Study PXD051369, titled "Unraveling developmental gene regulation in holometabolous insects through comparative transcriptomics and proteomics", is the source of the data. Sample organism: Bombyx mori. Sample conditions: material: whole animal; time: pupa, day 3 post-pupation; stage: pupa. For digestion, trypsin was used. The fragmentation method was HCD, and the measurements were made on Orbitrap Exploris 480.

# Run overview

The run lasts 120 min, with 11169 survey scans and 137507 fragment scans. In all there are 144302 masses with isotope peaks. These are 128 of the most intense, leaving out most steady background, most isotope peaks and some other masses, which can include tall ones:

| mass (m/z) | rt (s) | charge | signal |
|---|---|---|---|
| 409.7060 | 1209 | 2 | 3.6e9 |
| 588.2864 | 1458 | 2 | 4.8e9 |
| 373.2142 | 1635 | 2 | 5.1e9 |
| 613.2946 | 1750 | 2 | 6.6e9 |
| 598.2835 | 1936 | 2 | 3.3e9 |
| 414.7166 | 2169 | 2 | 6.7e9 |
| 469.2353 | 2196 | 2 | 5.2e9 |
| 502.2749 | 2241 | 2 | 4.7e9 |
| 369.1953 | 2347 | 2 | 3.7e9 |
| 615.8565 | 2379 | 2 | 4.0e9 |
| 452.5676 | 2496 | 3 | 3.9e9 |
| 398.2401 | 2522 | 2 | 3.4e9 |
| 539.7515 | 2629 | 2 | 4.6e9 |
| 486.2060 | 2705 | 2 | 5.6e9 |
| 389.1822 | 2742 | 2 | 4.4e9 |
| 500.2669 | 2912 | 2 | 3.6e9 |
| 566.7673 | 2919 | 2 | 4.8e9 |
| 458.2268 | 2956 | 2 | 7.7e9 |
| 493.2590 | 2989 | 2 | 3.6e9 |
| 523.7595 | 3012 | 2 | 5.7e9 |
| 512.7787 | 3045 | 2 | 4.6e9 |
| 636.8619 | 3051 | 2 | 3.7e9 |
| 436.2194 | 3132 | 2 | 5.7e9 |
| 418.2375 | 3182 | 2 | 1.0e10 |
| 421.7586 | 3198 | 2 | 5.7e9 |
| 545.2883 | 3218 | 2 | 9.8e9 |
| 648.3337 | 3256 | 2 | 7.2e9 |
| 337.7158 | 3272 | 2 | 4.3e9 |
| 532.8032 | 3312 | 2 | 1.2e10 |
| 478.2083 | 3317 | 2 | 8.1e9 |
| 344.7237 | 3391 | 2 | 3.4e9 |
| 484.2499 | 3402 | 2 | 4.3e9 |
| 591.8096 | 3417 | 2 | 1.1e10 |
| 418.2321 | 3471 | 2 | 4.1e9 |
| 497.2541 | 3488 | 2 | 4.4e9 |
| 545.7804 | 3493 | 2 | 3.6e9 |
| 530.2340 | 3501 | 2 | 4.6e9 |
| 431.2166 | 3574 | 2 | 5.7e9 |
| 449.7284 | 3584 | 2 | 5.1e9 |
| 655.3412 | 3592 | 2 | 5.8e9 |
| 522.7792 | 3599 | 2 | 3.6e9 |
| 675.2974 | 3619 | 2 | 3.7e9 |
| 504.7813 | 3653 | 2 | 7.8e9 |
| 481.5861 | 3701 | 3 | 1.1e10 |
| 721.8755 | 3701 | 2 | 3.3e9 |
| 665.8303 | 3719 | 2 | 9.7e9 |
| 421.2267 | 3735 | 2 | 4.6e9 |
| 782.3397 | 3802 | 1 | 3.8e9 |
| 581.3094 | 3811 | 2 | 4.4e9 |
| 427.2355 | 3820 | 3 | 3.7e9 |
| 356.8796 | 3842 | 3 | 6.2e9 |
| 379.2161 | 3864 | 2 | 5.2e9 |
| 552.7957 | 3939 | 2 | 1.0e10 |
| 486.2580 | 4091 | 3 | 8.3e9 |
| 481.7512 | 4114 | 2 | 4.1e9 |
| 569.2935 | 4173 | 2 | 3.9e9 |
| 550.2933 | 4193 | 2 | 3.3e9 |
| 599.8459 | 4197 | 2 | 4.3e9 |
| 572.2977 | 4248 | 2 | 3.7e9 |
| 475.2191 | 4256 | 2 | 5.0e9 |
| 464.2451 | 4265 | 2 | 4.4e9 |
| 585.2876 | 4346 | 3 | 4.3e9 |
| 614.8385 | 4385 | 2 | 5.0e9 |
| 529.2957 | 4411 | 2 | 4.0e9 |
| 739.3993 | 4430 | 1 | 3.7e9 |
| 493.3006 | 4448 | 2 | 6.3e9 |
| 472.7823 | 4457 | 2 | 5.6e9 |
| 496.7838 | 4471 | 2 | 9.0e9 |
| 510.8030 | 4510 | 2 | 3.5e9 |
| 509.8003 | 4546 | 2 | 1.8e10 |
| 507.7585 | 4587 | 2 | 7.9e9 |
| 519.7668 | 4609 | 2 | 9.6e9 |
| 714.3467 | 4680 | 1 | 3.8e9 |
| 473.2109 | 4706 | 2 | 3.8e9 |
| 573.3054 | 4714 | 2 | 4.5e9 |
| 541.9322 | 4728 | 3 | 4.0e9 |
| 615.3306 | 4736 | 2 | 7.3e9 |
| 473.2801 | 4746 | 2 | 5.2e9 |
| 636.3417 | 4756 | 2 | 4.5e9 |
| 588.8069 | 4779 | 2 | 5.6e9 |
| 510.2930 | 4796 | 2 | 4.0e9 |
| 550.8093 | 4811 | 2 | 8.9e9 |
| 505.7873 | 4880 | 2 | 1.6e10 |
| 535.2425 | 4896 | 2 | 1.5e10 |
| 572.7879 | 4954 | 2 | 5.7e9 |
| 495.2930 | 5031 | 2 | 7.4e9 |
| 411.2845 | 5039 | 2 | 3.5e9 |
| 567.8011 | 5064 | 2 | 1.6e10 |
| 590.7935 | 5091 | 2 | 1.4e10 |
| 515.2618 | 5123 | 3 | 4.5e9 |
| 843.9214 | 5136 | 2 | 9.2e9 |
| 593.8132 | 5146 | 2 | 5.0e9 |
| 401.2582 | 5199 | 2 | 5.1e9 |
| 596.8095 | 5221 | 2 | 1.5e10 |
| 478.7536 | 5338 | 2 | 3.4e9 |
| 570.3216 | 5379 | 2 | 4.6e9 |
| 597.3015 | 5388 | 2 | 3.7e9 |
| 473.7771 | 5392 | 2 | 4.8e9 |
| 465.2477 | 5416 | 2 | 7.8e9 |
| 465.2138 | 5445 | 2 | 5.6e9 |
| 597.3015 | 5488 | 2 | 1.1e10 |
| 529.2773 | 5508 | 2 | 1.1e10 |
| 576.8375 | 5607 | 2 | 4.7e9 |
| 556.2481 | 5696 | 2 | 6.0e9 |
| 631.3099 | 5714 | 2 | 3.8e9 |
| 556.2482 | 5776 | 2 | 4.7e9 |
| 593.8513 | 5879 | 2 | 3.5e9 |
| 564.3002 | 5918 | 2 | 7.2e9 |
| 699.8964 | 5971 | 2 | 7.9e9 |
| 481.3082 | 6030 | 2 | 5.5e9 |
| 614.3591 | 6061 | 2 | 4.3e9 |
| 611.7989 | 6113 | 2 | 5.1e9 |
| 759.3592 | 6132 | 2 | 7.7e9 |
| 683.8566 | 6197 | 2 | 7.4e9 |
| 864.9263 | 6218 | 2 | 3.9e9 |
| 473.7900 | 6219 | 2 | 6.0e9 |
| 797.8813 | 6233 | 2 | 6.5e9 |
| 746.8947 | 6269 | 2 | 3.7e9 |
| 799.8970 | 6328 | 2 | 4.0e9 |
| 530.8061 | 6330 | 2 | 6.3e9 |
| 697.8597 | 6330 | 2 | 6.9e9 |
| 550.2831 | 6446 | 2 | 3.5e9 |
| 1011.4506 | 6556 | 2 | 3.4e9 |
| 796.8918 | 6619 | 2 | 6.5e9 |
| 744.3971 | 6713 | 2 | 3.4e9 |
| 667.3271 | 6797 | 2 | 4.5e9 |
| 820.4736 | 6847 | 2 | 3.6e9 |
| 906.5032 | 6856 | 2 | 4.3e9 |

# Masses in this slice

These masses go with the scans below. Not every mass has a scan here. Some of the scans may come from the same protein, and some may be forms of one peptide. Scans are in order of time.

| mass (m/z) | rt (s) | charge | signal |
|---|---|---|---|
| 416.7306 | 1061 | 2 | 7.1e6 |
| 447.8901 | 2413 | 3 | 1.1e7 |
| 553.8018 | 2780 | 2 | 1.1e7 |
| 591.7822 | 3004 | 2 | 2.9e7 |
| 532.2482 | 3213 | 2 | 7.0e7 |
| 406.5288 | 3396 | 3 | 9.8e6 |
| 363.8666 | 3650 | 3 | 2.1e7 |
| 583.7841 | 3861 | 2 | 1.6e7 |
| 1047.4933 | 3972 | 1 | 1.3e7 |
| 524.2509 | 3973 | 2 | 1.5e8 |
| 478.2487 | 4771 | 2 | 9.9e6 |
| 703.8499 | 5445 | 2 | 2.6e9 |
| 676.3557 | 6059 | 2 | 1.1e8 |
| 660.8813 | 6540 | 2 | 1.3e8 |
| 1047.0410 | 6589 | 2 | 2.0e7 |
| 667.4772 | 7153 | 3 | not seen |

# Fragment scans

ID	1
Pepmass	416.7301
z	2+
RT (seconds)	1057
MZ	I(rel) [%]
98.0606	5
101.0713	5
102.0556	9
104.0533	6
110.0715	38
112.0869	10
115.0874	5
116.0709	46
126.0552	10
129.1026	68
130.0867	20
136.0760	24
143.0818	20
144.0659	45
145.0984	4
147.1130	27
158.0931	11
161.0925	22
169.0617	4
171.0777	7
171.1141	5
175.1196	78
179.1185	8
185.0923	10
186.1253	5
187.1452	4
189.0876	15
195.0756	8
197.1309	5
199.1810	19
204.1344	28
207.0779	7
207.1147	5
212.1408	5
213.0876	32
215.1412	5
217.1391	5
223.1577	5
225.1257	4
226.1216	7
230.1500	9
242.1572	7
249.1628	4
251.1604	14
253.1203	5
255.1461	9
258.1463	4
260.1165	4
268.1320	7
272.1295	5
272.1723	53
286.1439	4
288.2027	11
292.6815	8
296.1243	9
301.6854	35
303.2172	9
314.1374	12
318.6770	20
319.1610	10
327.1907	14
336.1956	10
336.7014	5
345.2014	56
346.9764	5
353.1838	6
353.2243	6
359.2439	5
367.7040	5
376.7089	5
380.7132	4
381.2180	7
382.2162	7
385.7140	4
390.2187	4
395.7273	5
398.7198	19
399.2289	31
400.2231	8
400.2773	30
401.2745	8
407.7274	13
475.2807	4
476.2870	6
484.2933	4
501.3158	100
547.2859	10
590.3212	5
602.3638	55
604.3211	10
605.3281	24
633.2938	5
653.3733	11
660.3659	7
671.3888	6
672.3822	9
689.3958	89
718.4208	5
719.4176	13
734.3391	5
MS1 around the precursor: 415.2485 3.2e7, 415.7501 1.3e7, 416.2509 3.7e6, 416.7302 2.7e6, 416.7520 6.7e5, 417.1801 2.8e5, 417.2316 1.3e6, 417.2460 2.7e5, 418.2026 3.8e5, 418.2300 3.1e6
Likeliest peptide: [Acetyl]-TSTTKPR (prob. 95%)
Source protein: Small nuclear ribonucleoprotein Sm D2 (100036587, A3QVV0)
Labelled peaks: 175.12 is y1 | 272.17 is y2 | 501.32 is y4 | 251.16 is y4^2 | 602.36 is y5 | 301.69 is y5^2 | 689.40 is y6 | 345.20 is y6^2 | 144.07 is b1 | 158.09 is y1-NH3 | 255.15 is y2-NH3 | 484.29 is y4-NH3 | 242.16 is y4-H2O^2 | 292.68 is y5-H2O^2 | 671.39 is y6-H2O | 336.20 is y6-H2O^2 | 213.09 is b2-H2O | 314.14 is b3-H2O | 116.07 is a1 | 407.73 is parent-H2O^2 | 161.09 is int. ST-CO | 171.08 is int. ST-H2O | 189.09 is int. ST | 212.14 is int. TK-H2O | 230.15 is int. TK | 112.09 is Imm-R-NH3

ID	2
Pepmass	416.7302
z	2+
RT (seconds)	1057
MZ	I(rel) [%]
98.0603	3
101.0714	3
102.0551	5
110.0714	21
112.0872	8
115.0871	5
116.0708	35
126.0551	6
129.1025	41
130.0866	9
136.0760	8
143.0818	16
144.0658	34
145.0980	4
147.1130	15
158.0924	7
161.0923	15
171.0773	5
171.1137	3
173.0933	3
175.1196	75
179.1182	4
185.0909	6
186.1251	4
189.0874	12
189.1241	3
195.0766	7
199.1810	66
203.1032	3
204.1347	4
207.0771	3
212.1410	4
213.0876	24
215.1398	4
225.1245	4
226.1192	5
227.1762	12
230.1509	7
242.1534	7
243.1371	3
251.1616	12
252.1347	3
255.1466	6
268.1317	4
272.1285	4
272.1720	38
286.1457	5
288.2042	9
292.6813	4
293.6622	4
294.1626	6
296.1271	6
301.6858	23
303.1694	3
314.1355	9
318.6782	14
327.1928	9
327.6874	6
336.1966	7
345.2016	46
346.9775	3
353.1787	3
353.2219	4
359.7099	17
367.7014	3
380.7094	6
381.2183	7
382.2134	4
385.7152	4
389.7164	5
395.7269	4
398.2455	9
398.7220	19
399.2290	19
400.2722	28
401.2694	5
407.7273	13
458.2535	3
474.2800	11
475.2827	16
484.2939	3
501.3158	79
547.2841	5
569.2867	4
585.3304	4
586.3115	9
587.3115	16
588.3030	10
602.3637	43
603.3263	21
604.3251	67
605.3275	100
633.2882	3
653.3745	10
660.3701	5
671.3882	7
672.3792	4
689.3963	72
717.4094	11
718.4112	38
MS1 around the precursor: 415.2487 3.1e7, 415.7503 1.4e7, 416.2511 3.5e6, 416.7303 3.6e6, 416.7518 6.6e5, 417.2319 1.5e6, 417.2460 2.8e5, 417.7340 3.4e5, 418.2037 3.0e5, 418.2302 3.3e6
Same precursor as scan 1 and at about the same time. Shared peaks include that scan's y1, y2, y4, y4^2, y5, y5^2, y6 and y6^2.
Likeliest peptide: [Acetyl]-TSTTKPR (prob. 99%)
Source protein: Small nuclear ribonucleoprotein Sm D2 (100036587, A3QVV0)
Labelled peaks: 175.12 is y1 | 272.17 is y2 | 400.27 is y3 | 501.32 is y4 | 251.16 is y4^2 | 602.36 is y5 | 301.69 is y5^2 | 689.40 is y6 | 345.20 is y6^2 | 144.07 is b1 | 158.09 is y1-NH3 | 255.15 is y2-NH3 | 484.29 is y4-NH3 | 242.15 is y4-H2O^2 | 292.68 is y5-H2O^2 | 671.39 is y6-H2O | 336.20 is y6-H2O^2 | 213.09 is b2-H2O | 314.14 is b3-H2O | 116.07 is a1 | 203.10 is a2 | 407.73 is parent-H2O^2 | 161.09 is int. ST-CO | 171.08 is int. ST-H2O | 189.09 is int. ST | 212.14 is int. TK-H2O | 230.15 is int. TK | 112.09 is Imm-R-NH3

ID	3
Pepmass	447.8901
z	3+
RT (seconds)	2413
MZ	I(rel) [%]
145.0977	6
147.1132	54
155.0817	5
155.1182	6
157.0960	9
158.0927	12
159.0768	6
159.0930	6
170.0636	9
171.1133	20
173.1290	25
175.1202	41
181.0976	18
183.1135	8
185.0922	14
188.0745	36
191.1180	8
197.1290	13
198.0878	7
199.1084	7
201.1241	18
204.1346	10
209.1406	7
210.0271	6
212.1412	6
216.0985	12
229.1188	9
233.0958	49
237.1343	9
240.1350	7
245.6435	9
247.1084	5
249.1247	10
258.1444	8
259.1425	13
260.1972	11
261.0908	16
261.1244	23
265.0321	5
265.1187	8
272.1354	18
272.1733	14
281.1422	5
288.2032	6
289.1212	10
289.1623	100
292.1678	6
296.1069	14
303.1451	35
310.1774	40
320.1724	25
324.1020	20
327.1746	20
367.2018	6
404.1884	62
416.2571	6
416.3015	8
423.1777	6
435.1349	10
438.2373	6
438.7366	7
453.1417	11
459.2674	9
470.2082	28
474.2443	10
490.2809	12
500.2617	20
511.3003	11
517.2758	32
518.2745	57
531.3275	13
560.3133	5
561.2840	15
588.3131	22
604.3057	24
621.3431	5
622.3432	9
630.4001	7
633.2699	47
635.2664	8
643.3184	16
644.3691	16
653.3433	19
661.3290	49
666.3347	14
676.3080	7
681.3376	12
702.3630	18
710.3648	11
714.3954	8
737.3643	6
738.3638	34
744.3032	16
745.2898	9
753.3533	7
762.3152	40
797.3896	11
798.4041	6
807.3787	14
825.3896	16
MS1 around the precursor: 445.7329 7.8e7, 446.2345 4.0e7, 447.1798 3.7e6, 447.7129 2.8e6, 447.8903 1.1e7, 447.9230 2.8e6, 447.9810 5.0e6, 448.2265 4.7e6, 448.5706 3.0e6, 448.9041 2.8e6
Likeliest peptide: YRPTYGSLDNR (prob. 99%)
Source protein: Major facilitator superfamily (MFS) profile domain-containing protein (778474, A0A8R2GCI7)
Labelled peaks: 175.12 is y1 | 289.16 is y2 | 404.19 is y3 | 517.28 is y4 | 259.14 is y4^2 | 604.31 is y5 | 661.33 is y6 | 320.17 is b2 | 518.27 is b4 | 681.34 is b5 | 738.36 is b6 | 825.39 is b7 | 158.09 is y1-NH3 | 272.14 is y2-NH3 | 643.32 is y6-H2O | 303.15 is b2-NH3 | 500.26 is b4-H2O | 807.38 is b7-H2O | 490.28 is a4 | 653.34 is a5 | 710.36 is a6 | 240.14 is int. GSL-H2O | 258.14 is int. GSL

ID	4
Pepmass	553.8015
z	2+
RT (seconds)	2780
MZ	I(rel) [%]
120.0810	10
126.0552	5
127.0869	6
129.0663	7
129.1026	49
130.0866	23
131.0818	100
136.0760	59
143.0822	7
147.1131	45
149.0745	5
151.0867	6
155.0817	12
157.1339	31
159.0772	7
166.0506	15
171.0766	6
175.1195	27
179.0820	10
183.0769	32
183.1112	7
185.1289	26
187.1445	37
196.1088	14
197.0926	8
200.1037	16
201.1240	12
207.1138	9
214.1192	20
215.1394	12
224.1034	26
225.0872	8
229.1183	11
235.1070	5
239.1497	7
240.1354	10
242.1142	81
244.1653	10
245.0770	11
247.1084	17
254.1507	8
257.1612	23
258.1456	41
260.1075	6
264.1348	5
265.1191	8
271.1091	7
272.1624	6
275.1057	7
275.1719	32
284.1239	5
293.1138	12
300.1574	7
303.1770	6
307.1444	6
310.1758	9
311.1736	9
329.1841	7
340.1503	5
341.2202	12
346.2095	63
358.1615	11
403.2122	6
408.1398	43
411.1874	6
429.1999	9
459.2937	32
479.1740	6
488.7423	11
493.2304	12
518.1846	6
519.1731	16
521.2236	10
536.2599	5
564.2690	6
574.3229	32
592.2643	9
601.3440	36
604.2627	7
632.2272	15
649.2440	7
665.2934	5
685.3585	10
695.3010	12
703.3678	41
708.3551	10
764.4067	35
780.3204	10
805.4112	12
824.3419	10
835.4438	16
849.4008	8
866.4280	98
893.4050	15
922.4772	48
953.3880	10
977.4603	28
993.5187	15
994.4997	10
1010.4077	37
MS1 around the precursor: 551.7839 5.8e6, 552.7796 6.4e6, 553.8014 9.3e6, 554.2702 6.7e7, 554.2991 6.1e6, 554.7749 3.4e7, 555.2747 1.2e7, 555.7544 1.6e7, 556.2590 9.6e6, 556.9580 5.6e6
Likeliest peptide: LASAYGQLQR (prob. 99%)
Source protein: CHK kinase-like domain-containing protein (A0A8R2M3F3)
Labelled peaks: 175.12 is y1 | 303.18 is y2 | 601.34 is y5 | 764.41 is y6 | 835.44 is y7 | 922.48 is y8 | 993.52 is y9 | 185.13 is b2 | 272.16 is b3 | 488.74 is y9-NH3^2 | 254.15 is b3-H2O | 157.13 is a2 | 244.17 is a3 | 136.08 is Imm-Y

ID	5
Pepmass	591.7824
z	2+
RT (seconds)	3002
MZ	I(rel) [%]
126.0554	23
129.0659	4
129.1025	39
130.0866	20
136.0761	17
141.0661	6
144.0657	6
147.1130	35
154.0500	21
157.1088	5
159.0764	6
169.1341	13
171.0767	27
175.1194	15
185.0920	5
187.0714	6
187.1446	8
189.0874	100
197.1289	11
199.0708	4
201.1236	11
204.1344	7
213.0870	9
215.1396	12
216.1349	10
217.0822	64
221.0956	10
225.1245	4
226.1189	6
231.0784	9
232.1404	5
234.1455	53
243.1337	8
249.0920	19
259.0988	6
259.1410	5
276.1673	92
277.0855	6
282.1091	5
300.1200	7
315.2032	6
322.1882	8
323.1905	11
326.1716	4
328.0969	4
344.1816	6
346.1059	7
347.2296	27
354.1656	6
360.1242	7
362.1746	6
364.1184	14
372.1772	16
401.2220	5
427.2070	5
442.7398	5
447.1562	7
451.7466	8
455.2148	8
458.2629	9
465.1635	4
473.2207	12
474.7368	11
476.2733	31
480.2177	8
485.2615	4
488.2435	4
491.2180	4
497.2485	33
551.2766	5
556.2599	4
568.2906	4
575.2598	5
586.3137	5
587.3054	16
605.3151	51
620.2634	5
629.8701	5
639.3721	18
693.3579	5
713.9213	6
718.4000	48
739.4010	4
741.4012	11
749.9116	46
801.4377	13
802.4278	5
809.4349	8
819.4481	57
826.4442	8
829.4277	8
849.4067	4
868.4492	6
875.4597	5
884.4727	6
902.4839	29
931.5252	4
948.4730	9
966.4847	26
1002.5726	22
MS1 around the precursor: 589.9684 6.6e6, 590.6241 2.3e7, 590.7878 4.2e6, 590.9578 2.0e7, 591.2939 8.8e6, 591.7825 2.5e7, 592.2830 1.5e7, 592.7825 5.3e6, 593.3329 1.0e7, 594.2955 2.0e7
Likeliest peptide: SEM[Oxidation]TLEELSK (prob. 99%)
Source protein: Small nuclear ribonucleoprotein Sm D2 (100036587, A3QVV0)
Labelled peaks: 147.11 is y1 | 234.15 is y2 | 347.23 is y3 | 476.27 is y4 | 605.32 is y5 | 718.40 is y6 | 819.45 is y7 | 966.48 is y8 | 217.08 is b2 | 364.12 is b3 | 465.16 is b4 | 129.10 is y1-H2O | 130.09 is y1-NH3 | 216.13 is y2-H2O | 458.26 is y4-H2O | 587.31 is y5-H2O | 801.44 is y7-H2O | 802.43 is y7-NH3 | 401.22 is y7-H2O^2 | 902.48 is y8-CH4SO | 948.47 is y8-H2O | 474.74 is y8-H2O^2 | 199.07 is b2-H2O | 300.12 is b3-CH4SO | 346.11 is b3-H2O | 447.16 is b4-H2O | 189.09 is a2 | 187.14 is int. TL-CO | 197.13 is int. TL-H2O | 201.12 is int. LS | 215.14 is int. TL | 221.10 is int. M[Oxidation]T-CO | 225.12 is int. LE-H2O | 231.08 is int. M[Oxidation]T-H2O | 243.13 is int. LE | 249.09 is int. M[Oxidation]T | 277.09 is int. EM[Oxidation] | 326.17 is int. TLE-H2O | 344.18 is int. TLE | 354.17 is int. LEE-H2O | 362.17 is int. M[Oxidation]TL | 372.18 is int. LEE | 485.26 is int. LEEL | 491.22 is int. EM[Oxidation]TL

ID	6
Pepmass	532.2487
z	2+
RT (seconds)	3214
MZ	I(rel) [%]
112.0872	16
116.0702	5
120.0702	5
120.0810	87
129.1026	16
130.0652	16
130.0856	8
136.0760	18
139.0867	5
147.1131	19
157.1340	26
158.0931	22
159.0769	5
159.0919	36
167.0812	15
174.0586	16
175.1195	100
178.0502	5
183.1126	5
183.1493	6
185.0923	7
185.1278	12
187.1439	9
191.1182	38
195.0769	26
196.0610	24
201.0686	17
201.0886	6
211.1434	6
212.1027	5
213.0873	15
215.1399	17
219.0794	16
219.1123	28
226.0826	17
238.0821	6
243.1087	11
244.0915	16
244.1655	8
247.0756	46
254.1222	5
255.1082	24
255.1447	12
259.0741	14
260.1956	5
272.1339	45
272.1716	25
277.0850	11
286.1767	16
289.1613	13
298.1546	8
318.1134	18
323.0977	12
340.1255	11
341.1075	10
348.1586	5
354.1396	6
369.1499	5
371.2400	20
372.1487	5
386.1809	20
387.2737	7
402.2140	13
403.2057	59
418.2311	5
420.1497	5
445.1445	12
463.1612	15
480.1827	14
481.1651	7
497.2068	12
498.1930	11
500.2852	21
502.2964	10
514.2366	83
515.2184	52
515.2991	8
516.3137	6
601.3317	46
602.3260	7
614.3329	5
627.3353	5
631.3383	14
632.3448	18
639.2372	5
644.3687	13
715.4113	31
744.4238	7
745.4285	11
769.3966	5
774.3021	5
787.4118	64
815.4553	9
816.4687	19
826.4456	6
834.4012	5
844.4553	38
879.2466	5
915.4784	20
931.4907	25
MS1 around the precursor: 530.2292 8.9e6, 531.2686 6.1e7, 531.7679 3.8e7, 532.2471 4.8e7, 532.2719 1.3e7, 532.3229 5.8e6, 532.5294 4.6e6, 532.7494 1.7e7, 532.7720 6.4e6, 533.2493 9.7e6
Likeliest peptide: EM[Oxidation]WTEVPR (prob. 99%)
Source protein: Small nuclear ribonucleoprotein Sm D2 (100036587, A3QVV0)
Labelled peaks: 175.12 is y1 | 272.17 is y2 | 371.24 is y3 | 500.29 is y4 | 601.33 is y5 | 787.41 is y6 | 277.09 is b2 | 463.16 is b3 | 158.09 is y1-NH3 | 255.14 is y2-NH3 | 769.40 is y6-H2O | 213.09 is b2-CH4SO | 259.07 is b2-H2O | 112.09 is Imm-R-NH3 | 159.09 is Imm-W
Another precursor seems to contribute: MDALENQLK (2+), giving 147.11 is y1 | 247.08 is b2 | 260.20 is y2 | 318.11 is b3 | 502.30 is y4 | 631.34 is y5 | 744.42 is y6

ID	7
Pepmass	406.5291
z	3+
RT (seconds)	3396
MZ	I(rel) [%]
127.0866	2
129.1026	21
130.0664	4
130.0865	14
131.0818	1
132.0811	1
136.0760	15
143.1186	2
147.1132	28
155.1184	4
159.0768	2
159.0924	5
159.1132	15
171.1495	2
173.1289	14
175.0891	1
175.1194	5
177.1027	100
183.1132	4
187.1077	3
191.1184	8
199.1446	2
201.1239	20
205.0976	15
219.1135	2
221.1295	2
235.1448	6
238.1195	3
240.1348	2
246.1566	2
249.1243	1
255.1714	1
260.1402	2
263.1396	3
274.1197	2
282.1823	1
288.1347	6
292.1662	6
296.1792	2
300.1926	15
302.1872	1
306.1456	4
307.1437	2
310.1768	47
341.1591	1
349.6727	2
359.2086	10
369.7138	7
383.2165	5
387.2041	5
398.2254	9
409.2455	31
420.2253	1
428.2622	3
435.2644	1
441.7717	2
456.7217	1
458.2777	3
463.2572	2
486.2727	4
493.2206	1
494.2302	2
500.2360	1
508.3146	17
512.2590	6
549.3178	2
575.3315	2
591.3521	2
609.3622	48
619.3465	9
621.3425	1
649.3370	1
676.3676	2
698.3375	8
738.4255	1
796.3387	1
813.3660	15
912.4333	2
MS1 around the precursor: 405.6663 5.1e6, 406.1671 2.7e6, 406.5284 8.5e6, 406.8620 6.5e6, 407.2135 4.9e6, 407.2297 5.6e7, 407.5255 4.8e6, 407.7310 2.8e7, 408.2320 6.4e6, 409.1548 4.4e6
Likeliest peptide: FASVDWEHAR (prob. 90%)
Source protein: CHK kinase-like domain-containing protein (A0A8R2M3F3)
Labelled peaks: 175.12 is y1 | 246.16 is y2 | 383.22 is y3 | 512.26 is y4 | 698.34 is y5 | 349.67 is y5^2 | 813.37 is y6 | 912.43 is y7 | 456.72 is y7^2 | 500.24 is y8^2 | 219.11 is b2 | 306.15 is b3 | 341.16 is y5-NH3^2 | 796.34 is y6-NH3 | 288.13 is b3-H2O | 387.20 is b4-H2O | 191.12 is a2 | 159.09 is Imm-W

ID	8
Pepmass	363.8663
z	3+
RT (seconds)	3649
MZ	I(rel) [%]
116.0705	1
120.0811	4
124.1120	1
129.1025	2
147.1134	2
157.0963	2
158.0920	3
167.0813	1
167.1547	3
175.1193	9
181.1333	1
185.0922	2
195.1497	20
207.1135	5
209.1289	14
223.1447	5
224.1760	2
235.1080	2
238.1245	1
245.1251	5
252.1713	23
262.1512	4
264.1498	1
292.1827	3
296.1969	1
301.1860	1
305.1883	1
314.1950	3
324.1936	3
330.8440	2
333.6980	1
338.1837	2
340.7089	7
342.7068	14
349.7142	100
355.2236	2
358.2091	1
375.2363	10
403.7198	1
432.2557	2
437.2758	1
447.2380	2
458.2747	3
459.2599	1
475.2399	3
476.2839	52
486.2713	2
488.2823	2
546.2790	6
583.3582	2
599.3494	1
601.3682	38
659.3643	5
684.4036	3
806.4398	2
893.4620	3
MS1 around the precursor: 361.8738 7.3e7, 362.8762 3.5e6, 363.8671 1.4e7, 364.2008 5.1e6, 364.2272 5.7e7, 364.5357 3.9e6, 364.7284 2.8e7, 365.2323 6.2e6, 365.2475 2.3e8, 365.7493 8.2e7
Likeliest peptide: VPSFLAHYR (prob. 90%)
Source protein: Serpin domain-containing protein (692573, A0A8R2M0C5)
Labelled peaks: 175.12 is y1 | 338.18 is y2 | 475.24 is y3 | 238.12 is y3^2 | 546.28 is y4 | 659.36 is y5 | 806.44 is y6 | 403.72 is y6^2 | 893.46 is y7 | 447.24 is y7^2 | 330.84 is y8^3 | 158.09 is y1-NH3 | 120.08 is Imm-F

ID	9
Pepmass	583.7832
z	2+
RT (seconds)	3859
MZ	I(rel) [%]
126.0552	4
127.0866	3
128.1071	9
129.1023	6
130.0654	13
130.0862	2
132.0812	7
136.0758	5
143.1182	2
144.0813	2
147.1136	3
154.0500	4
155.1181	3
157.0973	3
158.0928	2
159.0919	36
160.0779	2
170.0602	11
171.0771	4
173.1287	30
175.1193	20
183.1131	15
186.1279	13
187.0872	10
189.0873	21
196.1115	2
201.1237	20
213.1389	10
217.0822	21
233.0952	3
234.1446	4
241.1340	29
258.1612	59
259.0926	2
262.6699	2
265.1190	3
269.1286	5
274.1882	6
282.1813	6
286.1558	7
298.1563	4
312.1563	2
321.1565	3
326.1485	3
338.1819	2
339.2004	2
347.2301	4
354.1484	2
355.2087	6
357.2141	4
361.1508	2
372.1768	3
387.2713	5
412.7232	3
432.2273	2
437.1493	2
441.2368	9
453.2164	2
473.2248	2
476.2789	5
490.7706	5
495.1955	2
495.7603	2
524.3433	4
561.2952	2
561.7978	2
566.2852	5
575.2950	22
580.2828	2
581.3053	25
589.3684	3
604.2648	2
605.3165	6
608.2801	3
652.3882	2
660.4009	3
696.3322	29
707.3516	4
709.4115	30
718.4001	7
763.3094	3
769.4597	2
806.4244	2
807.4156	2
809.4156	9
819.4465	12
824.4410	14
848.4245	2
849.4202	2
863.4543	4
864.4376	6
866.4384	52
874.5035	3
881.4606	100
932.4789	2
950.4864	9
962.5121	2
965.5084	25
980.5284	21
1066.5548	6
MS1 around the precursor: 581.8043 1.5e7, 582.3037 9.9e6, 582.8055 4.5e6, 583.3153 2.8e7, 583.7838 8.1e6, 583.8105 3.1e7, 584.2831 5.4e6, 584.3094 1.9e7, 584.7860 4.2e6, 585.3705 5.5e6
Compared with scan 5, the neutral mass is about 16.00 Da lighter. The peaks in common include scan 5's b2, y1, y2, y3, y4, y5, y6 and y7. Shifted by that mass: scan 5's y8 to 950.49.
Likeliest peptide: SEMTLEELSK (prob. 90%)
Source protein: Small nuclear ribonucleoprotein Sm D2 (100036587, A3QVV0)
Labelled peaks: 147.11 is y1 | 234.14 is y2 | 347.23 is y3 | 476.28 is y4 | 605.32 is y5 | 718.40 is y6 | 819.45 is y7 | 950.49 is y8 | 217.08 is b2 | 129.10 is y1-H2O | 130.09 is y1-NH3 | 932.48 is y8-H2O | 189.09 is a2
Another precursor seems to contribute: VTVGIDGSVYR (2+), giving 175.12 is y1 | 201.12 is b2 | 338.18 is y2 | 357.21 is b4 | 581.31 is y5 | 696.33 is y6 | 809.42 is y7 | 866.44 is y8 | 965.51 is y9 | 1066.55 is y10

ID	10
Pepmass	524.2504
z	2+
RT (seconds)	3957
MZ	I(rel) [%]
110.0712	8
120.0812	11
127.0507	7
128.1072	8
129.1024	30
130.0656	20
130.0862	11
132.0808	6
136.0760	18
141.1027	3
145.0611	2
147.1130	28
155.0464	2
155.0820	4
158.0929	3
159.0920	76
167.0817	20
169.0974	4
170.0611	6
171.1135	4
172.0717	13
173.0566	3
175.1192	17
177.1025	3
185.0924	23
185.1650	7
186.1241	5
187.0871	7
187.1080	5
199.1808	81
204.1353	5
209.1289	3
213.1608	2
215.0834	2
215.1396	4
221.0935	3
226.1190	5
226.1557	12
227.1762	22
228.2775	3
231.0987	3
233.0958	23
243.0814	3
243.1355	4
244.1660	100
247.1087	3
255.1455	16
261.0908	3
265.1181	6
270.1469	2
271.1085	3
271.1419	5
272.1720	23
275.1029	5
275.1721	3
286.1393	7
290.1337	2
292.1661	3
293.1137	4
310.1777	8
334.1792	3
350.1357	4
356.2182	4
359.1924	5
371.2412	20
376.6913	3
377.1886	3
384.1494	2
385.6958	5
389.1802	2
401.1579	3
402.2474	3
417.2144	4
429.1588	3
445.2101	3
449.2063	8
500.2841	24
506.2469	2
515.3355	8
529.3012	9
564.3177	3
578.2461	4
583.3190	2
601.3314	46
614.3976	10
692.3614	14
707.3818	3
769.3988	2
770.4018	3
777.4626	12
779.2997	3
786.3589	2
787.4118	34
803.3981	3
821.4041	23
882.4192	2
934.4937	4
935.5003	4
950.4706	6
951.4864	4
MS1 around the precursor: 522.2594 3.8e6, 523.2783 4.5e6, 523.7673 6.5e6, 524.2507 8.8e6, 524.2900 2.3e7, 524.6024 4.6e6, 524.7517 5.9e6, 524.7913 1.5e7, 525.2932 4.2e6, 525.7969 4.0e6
Relative to scan 6, the neutral mass is about 16.00 Da lighter. Recurring here: scan 6's y1, y2, y3, y4, y5 and y6. Shifted by that mass: that scan's b2 to 261.09.
Likeliest peptide: EMWTEVPR (prob. 99%)
Source protein: Small nuclear ribonucleoprotein Sm D2 (100036587, A3QVV0)
Labelled peaks: 175.12 is y1 | 272.17 is y2 | 371.24 is y3 | 500.28 is y4 | 601.33 is y5 | 787.41 is y6 | 261.09 is b2 | 158.09 is y1-NH3 | 255.15 is y2-NH3 | 583.32 is y5-H2O | 292.17 is y5-H2O^2 | 769.40 is y6-H2O | 385.70 is y6-NH3^2 | 243.08 is b2-H2O | 429.16 is b3-H2O | 233.10 is a2 | 159.09 is Imm-W

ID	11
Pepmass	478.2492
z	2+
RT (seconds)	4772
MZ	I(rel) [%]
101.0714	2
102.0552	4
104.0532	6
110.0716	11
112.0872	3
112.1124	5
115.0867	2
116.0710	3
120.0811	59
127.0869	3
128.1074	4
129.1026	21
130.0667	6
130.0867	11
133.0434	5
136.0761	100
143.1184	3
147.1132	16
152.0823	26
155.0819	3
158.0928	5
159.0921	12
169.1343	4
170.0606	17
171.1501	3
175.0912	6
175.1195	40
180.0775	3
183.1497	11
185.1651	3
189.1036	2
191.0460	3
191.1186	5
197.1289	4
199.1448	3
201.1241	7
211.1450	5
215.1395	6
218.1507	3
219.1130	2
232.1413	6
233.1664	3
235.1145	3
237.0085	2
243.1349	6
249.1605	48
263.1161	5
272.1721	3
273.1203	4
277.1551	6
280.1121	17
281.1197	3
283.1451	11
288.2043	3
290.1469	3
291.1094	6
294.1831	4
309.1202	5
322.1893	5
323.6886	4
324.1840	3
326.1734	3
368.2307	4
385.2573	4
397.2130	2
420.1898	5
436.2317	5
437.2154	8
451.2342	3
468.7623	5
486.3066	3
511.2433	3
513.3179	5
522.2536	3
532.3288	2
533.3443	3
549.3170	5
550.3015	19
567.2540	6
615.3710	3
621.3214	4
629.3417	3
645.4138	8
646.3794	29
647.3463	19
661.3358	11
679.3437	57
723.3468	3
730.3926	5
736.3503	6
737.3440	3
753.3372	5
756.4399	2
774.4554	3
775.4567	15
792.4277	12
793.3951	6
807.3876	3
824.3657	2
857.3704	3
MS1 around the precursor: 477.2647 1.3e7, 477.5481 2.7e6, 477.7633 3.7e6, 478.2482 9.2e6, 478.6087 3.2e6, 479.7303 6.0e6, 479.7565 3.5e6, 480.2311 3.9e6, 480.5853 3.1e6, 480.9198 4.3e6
Likeliest peptide: YIELFDR (prob. 99%)
Source protein: Myb-like domain-containing protein (A0A8R2DLJ0)
Labelled peaks: 175.12 is y1 | 290.15 is y2 | 437.22 is y3 | 550.30 is y4 | 679.34 is y5 | 792.43 is y6 | 277.16 is b2 | 158.09 is y1-NH3 | 273.12 is y2-NH3 | 420.19 is y3-NH3 | 661.34 is y5-H2O | 249.16 is a2 | 215.14 is int. IE-CO | 243.13 is int. IE | 102.06 is Imm-E | 112.09 is Imm-R-NH3 | 120.08 is Imm-F | 136.08 is Imm-Y

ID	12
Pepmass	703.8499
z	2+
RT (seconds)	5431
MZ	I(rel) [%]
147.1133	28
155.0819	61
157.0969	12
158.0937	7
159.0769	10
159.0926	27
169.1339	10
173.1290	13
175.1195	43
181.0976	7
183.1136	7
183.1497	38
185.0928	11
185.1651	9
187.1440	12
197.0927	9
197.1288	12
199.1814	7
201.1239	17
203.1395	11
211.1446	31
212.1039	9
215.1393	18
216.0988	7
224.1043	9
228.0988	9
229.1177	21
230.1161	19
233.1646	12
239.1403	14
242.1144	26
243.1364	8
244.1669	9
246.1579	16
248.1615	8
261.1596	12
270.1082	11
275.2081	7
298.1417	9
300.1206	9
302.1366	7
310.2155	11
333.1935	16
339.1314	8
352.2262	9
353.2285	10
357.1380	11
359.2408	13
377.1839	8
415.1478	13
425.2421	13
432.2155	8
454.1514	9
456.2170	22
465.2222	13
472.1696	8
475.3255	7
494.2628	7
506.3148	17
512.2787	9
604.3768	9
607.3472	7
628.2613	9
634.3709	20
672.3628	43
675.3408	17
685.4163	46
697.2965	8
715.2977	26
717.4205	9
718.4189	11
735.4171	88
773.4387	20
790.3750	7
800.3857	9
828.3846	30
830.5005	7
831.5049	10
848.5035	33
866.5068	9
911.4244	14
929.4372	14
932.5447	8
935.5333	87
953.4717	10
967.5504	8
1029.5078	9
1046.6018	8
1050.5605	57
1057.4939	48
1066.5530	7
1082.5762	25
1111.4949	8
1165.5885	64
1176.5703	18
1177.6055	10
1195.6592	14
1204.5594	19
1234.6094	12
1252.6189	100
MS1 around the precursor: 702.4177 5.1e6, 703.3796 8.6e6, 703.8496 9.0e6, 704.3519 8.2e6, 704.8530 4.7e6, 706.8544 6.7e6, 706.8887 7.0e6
Likeliest peptide: GPSDDSITQFLAR (prob. 75%)
Labelled peaks: 175.12 is y1 | 246.16 is y2 | 359.24 is y3 | 506.31 is y4 | 634.37 is y5 | 735.42 is y6 | 848.50 is y7 | 935.53 is y8 | 1050.56 is y9 | 1165.59 is y10 | 1252.62 is y11 | 675.34 is y12^2 | 155.08 is b2 | 242.11 is b3 | 357.14 is b4 | 472.17 is b5 | 158.09 is y1-NH3 | 1234.61 is y11-H2O | 224.10 is b3-H2O | 339.13 is b4-H2O | 300.12 is int. PSD | 377.18 is int. TQF | 415.15 is int. PSDD

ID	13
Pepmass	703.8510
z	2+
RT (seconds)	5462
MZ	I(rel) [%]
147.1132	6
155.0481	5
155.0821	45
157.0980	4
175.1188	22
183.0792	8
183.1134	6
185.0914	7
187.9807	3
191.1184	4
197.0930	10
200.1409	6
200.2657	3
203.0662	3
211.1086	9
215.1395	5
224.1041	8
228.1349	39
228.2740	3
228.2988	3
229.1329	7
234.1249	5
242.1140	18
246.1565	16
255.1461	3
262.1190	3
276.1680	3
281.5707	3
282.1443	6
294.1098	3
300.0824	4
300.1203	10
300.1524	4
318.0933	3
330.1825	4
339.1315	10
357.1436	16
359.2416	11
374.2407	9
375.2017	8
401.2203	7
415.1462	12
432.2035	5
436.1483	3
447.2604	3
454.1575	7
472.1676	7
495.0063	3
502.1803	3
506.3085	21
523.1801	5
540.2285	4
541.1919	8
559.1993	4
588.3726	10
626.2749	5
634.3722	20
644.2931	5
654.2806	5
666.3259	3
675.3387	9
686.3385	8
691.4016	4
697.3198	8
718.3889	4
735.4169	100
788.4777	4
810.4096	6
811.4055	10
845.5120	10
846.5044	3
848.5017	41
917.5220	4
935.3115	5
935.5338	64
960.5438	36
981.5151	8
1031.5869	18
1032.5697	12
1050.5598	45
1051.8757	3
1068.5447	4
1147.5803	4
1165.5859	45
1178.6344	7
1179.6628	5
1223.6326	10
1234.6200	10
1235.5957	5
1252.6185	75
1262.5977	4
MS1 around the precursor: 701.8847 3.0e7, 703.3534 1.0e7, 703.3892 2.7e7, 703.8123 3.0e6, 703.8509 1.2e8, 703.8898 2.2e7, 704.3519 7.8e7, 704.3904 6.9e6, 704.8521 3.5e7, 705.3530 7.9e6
Likeliest peptide: GPSDDSITQFLAR (prob. 75%)
Labelled peaks: 175.12 is y1 | 246.16 is y2 | 359.24 is y3 | 506.31 is y4 | 634.37 is y5 | 735.42 is y6 | 848.50 is y7 | 935.53 is y8 | 1050.56 is y9 | 1165.59 is y10 | 1252.62 is y11 | 675.34 is y12^2 | 155.08 is b2 | 242.11 is b3 | 357.14 is b4 | 472.17 is b5 | 559.20 is b6 | 229.13 is y2-NH3 | 718.39 is y6-NH3 | 917.52 is y8-H2O | 1147.58 is y10-H2O | 1234.62 is y11-H2O | 1235.60 is y11-NH3 | 224.10 is b3-H2O | 339.13 is b4-H2O | 454.16 is b5-H2O | 541.19 is b6-H2O | 654.28 is b7-H2O | 157.10 is int. PS-CO | 185.09 is int. PS | 203.07 is int. SD | 215.14 is int. IT | 300.08 is int. SDD-H2O | 300.12 is int. PSD | 318.09 is int. SDD | 415.15 is int. PSDD | 502.18 is int. PSDDS

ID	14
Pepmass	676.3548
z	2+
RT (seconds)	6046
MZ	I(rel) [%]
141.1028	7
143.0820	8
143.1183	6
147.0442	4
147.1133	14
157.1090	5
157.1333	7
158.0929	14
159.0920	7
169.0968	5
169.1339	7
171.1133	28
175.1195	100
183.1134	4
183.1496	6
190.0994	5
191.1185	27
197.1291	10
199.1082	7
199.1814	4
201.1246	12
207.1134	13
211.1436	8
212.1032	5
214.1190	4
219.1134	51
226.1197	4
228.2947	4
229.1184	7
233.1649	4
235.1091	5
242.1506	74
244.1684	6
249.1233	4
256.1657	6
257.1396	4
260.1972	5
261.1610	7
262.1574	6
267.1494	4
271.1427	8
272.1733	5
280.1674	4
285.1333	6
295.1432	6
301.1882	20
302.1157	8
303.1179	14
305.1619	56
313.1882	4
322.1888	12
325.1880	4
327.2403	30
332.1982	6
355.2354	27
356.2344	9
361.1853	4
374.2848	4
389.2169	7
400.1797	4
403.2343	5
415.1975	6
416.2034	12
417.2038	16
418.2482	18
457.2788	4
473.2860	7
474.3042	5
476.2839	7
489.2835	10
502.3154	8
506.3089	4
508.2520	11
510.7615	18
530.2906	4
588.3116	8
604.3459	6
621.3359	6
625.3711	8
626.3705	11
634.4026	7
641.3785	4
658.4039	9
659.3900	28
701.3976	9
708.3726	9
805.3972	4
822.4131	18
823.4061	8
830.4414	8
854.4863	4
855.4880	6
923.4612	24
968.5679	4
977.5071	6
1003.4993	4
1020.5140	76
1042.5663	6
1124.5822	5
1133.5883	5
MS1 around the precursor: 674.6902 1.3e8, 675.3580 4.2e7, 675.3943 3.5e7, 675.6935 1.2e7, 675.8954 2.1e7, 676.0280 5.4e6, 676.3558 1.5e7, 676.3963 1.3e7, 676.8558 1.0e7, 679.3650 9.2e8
Likeliest peptide: FALPTNSLFADR (prob. 99%)
Source protein: CHK kinase-like domain-containing protein (A0A8R2M3F3)
Labelled peaks: 175.12 is y1 | 361.19 is y3 | 508.25 is y4 | 621.34 is y5 | 708.37 is y6 | 822.41 is y7 | 923.46 is y8 | 1020.51 is y9 | 510.76 is y9^2 | 1133.59 is y10 | 219.11 is b2 | 332.20 is b3 | 157.11 is y1-H2O | 158.09 is y1-NH3 | 1003.50 is y9-NH3 | 191.12 is a2

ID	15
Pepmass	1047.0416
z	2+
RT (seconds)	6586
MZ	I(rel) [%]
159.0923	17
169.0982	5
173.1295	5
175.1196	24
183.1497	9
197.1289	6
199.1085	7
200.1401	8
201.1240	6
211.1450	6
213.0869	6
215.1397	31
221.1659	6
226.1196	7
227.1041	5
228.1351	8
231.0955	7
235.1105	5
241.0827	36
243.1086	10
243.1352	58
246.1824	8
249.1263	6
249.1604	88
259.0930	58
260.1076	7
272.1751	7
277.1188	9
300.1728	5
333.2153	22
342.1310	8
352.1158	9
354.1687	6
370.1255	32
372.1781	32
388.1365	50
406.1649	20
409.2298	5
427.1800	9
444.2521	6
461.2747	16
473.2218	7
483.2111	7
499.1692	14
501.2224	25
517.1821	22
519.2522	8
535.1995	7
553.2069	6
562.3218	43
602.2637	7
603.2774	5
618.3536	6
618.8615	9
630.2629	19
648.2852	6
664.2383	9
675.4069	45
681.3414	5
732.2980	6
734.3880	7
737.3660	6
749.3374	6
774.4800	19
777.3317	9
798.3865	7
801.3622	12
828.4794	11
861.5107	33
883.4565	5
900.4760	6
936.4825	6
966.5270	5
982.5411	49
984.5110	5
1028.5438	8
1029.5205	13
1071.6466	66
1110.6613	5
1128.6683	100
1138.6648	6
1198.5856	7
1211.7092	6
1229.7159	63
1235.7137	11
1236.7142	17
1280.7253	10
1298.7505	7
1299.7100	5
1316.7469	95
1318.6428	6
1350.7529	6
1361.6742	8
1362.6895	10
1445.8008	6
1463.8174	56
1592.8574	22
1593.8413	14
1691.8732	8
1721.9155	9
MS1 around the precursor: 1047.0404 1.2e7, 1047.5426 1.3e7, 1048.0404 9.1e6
Likeliest peptide: IEEEEFSTGPLSVLTQSVK (prob. 99%)
Source protein: Small nuclear ribonucleoprotein Sm D2 (100036587, A3QVV0)
Labelled peaks: 246.18 is y2 | 333.22 is y3 | 461.27 is y4 | 562.32 is y5 | 675.41 is y6 | 774.48 is y7 | 861.51 is y8 | 1071.65 is y10 | 1128.67 is y11 | 1229.72 is y12 | 1316.75 is y13 | 1463.82 is y14 | 1592.86 is y15 | 1721.92 is y16 | 243.14 is b2 | 372.18 is b3 | 501.22 is b4 | 630.26 is b5 | 777.33 is b6 | 444.25 is y4-NH3 | 1110.66 is y11-H2O | 1211.71 is y12-H2O | 1445.80 is y14-H2O | 354.17 is b3-H2O | 483.21 is b4-H2O | 215.14 is a2 | 749.34 is a6 | 173.13 is int. LS-CO | 183.15 is int. PL-CO | 201.12 is int. LS | 211.15 is int. PL | 235.11 is int. FS | 241.08 is int. EE-H2O | 249.13 is int. EF-CO | 259.09 is int. EE | 277.12 is int. EF | 370.13 is int. EEE-H2O | 388.14 is int. EEE | 406.16 is int. EEF | 517.18 is int. EEEE

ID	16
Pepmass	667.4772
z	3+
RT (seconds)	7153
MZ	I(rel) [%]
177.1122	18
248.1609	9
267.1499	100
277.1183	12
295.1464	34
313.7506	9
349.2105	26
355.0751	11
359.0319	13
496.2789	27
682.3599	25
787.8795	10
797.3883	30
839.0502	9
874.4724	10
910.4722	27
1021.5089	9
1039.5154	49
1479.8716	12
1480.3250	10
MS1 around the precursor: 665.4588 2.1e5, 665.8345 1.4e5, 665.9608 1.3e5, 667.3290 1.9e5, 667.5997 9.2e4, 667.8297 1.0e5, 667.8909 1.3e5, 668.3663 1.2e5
Likeliest peptide: unassigned
Some peaks fit a peptide that may have been co-isolated: FFELDWFTTK (2+), giving 248.16 is y2 | 295.15 is b2 | 349.21 is y3 | 496.28 is y4 | 682.36 is y5 | 797.39 is y6 | 910.47 is y7 | 1039.52 is y8

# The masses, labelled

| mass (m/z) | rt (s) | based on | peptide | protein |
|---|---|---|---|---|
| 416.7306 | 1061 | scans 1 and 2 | [Acetyl]-TSTTKPR | Small nuclear ribonucleoprotein Sm D2 (A3QVV0) |
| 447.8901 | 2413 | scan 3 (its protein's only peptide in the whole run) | YRPTYGSLDNR | Major facilitator superfamily (MFS) profile domain-containing protein (A0A8R2GCI7) (rests on one peptide) |
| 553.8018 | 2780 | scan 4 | LASAYGQLQR | CHK kinase-like domain-containing protein (A0A8R2M3F3) |
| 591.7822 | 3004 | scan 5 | SEM[Oxidation]TLEELSK | Small nuclear ribonucleoprotein Sm D2 (A3QVV0) |
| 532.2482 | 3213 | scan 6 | EM[Oxidation]WTEVPR | Small nuclear ribonucleoprotein Sm D2 (A3QVV0) |
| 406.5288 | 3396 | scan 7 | FASVDWEHAR | CHK kinase-like domain-containing protein (A0A8R2M3F3) |
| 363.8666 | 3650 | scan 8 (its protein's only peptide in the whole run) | VPSFLAHYR | Serpin domain-containing protein (A0A8R2M0C5) (rests on one peptide) |
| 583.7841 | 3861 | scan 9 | SEMTLEELSK | Small nuclear ribonucleoprotein Sm D2 (A3QVV0) |
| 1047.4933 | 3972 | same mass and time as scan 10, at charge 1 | EMWTEVPR | Small nuclear ribonucleoprotein Sm D2 (A3QVV0) |
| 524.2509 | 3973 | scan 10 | EMWTEVPR | Small nuclear ribonucleoprotein Sm D2 (A3QVV0) |
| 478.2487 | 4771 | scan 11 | YIELFDR | Myb-like domain-containing protein (A0A8R2DLJ0) |
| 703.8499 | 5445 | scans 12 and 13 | GPSDDSITQFLAR (uncertain) | - |
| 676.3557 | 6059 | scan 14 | FALPTNSLFADR | CHK kinase-like domain-containing protein (A0A8R2M3F3) |
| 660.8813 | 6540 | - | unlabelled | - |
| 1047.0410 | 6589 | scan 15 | IEEEEFSTGPLSVLTQSVK | Small nuclear ribonucleoprotein Sm D2 (A3QVV0) |
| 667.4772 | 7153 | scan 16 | unlabelled | - |

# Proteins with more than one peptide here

- Scans 1, 2, 5, 6, 9, 10 and 15: 4 peptides of Small nuclear ribonucleoprotein Sm D2 (100036587, A3QVV0). These scans cover residues 2-37 and 72-79 of its 119 residues.
- Scans 4, 7 and 14: 3 peptides of CHK kinase-like domain-containing protein (A0A8R2M3F3). These scans cover residues 78-87, 130-139 and 379-390 of its 404 residues.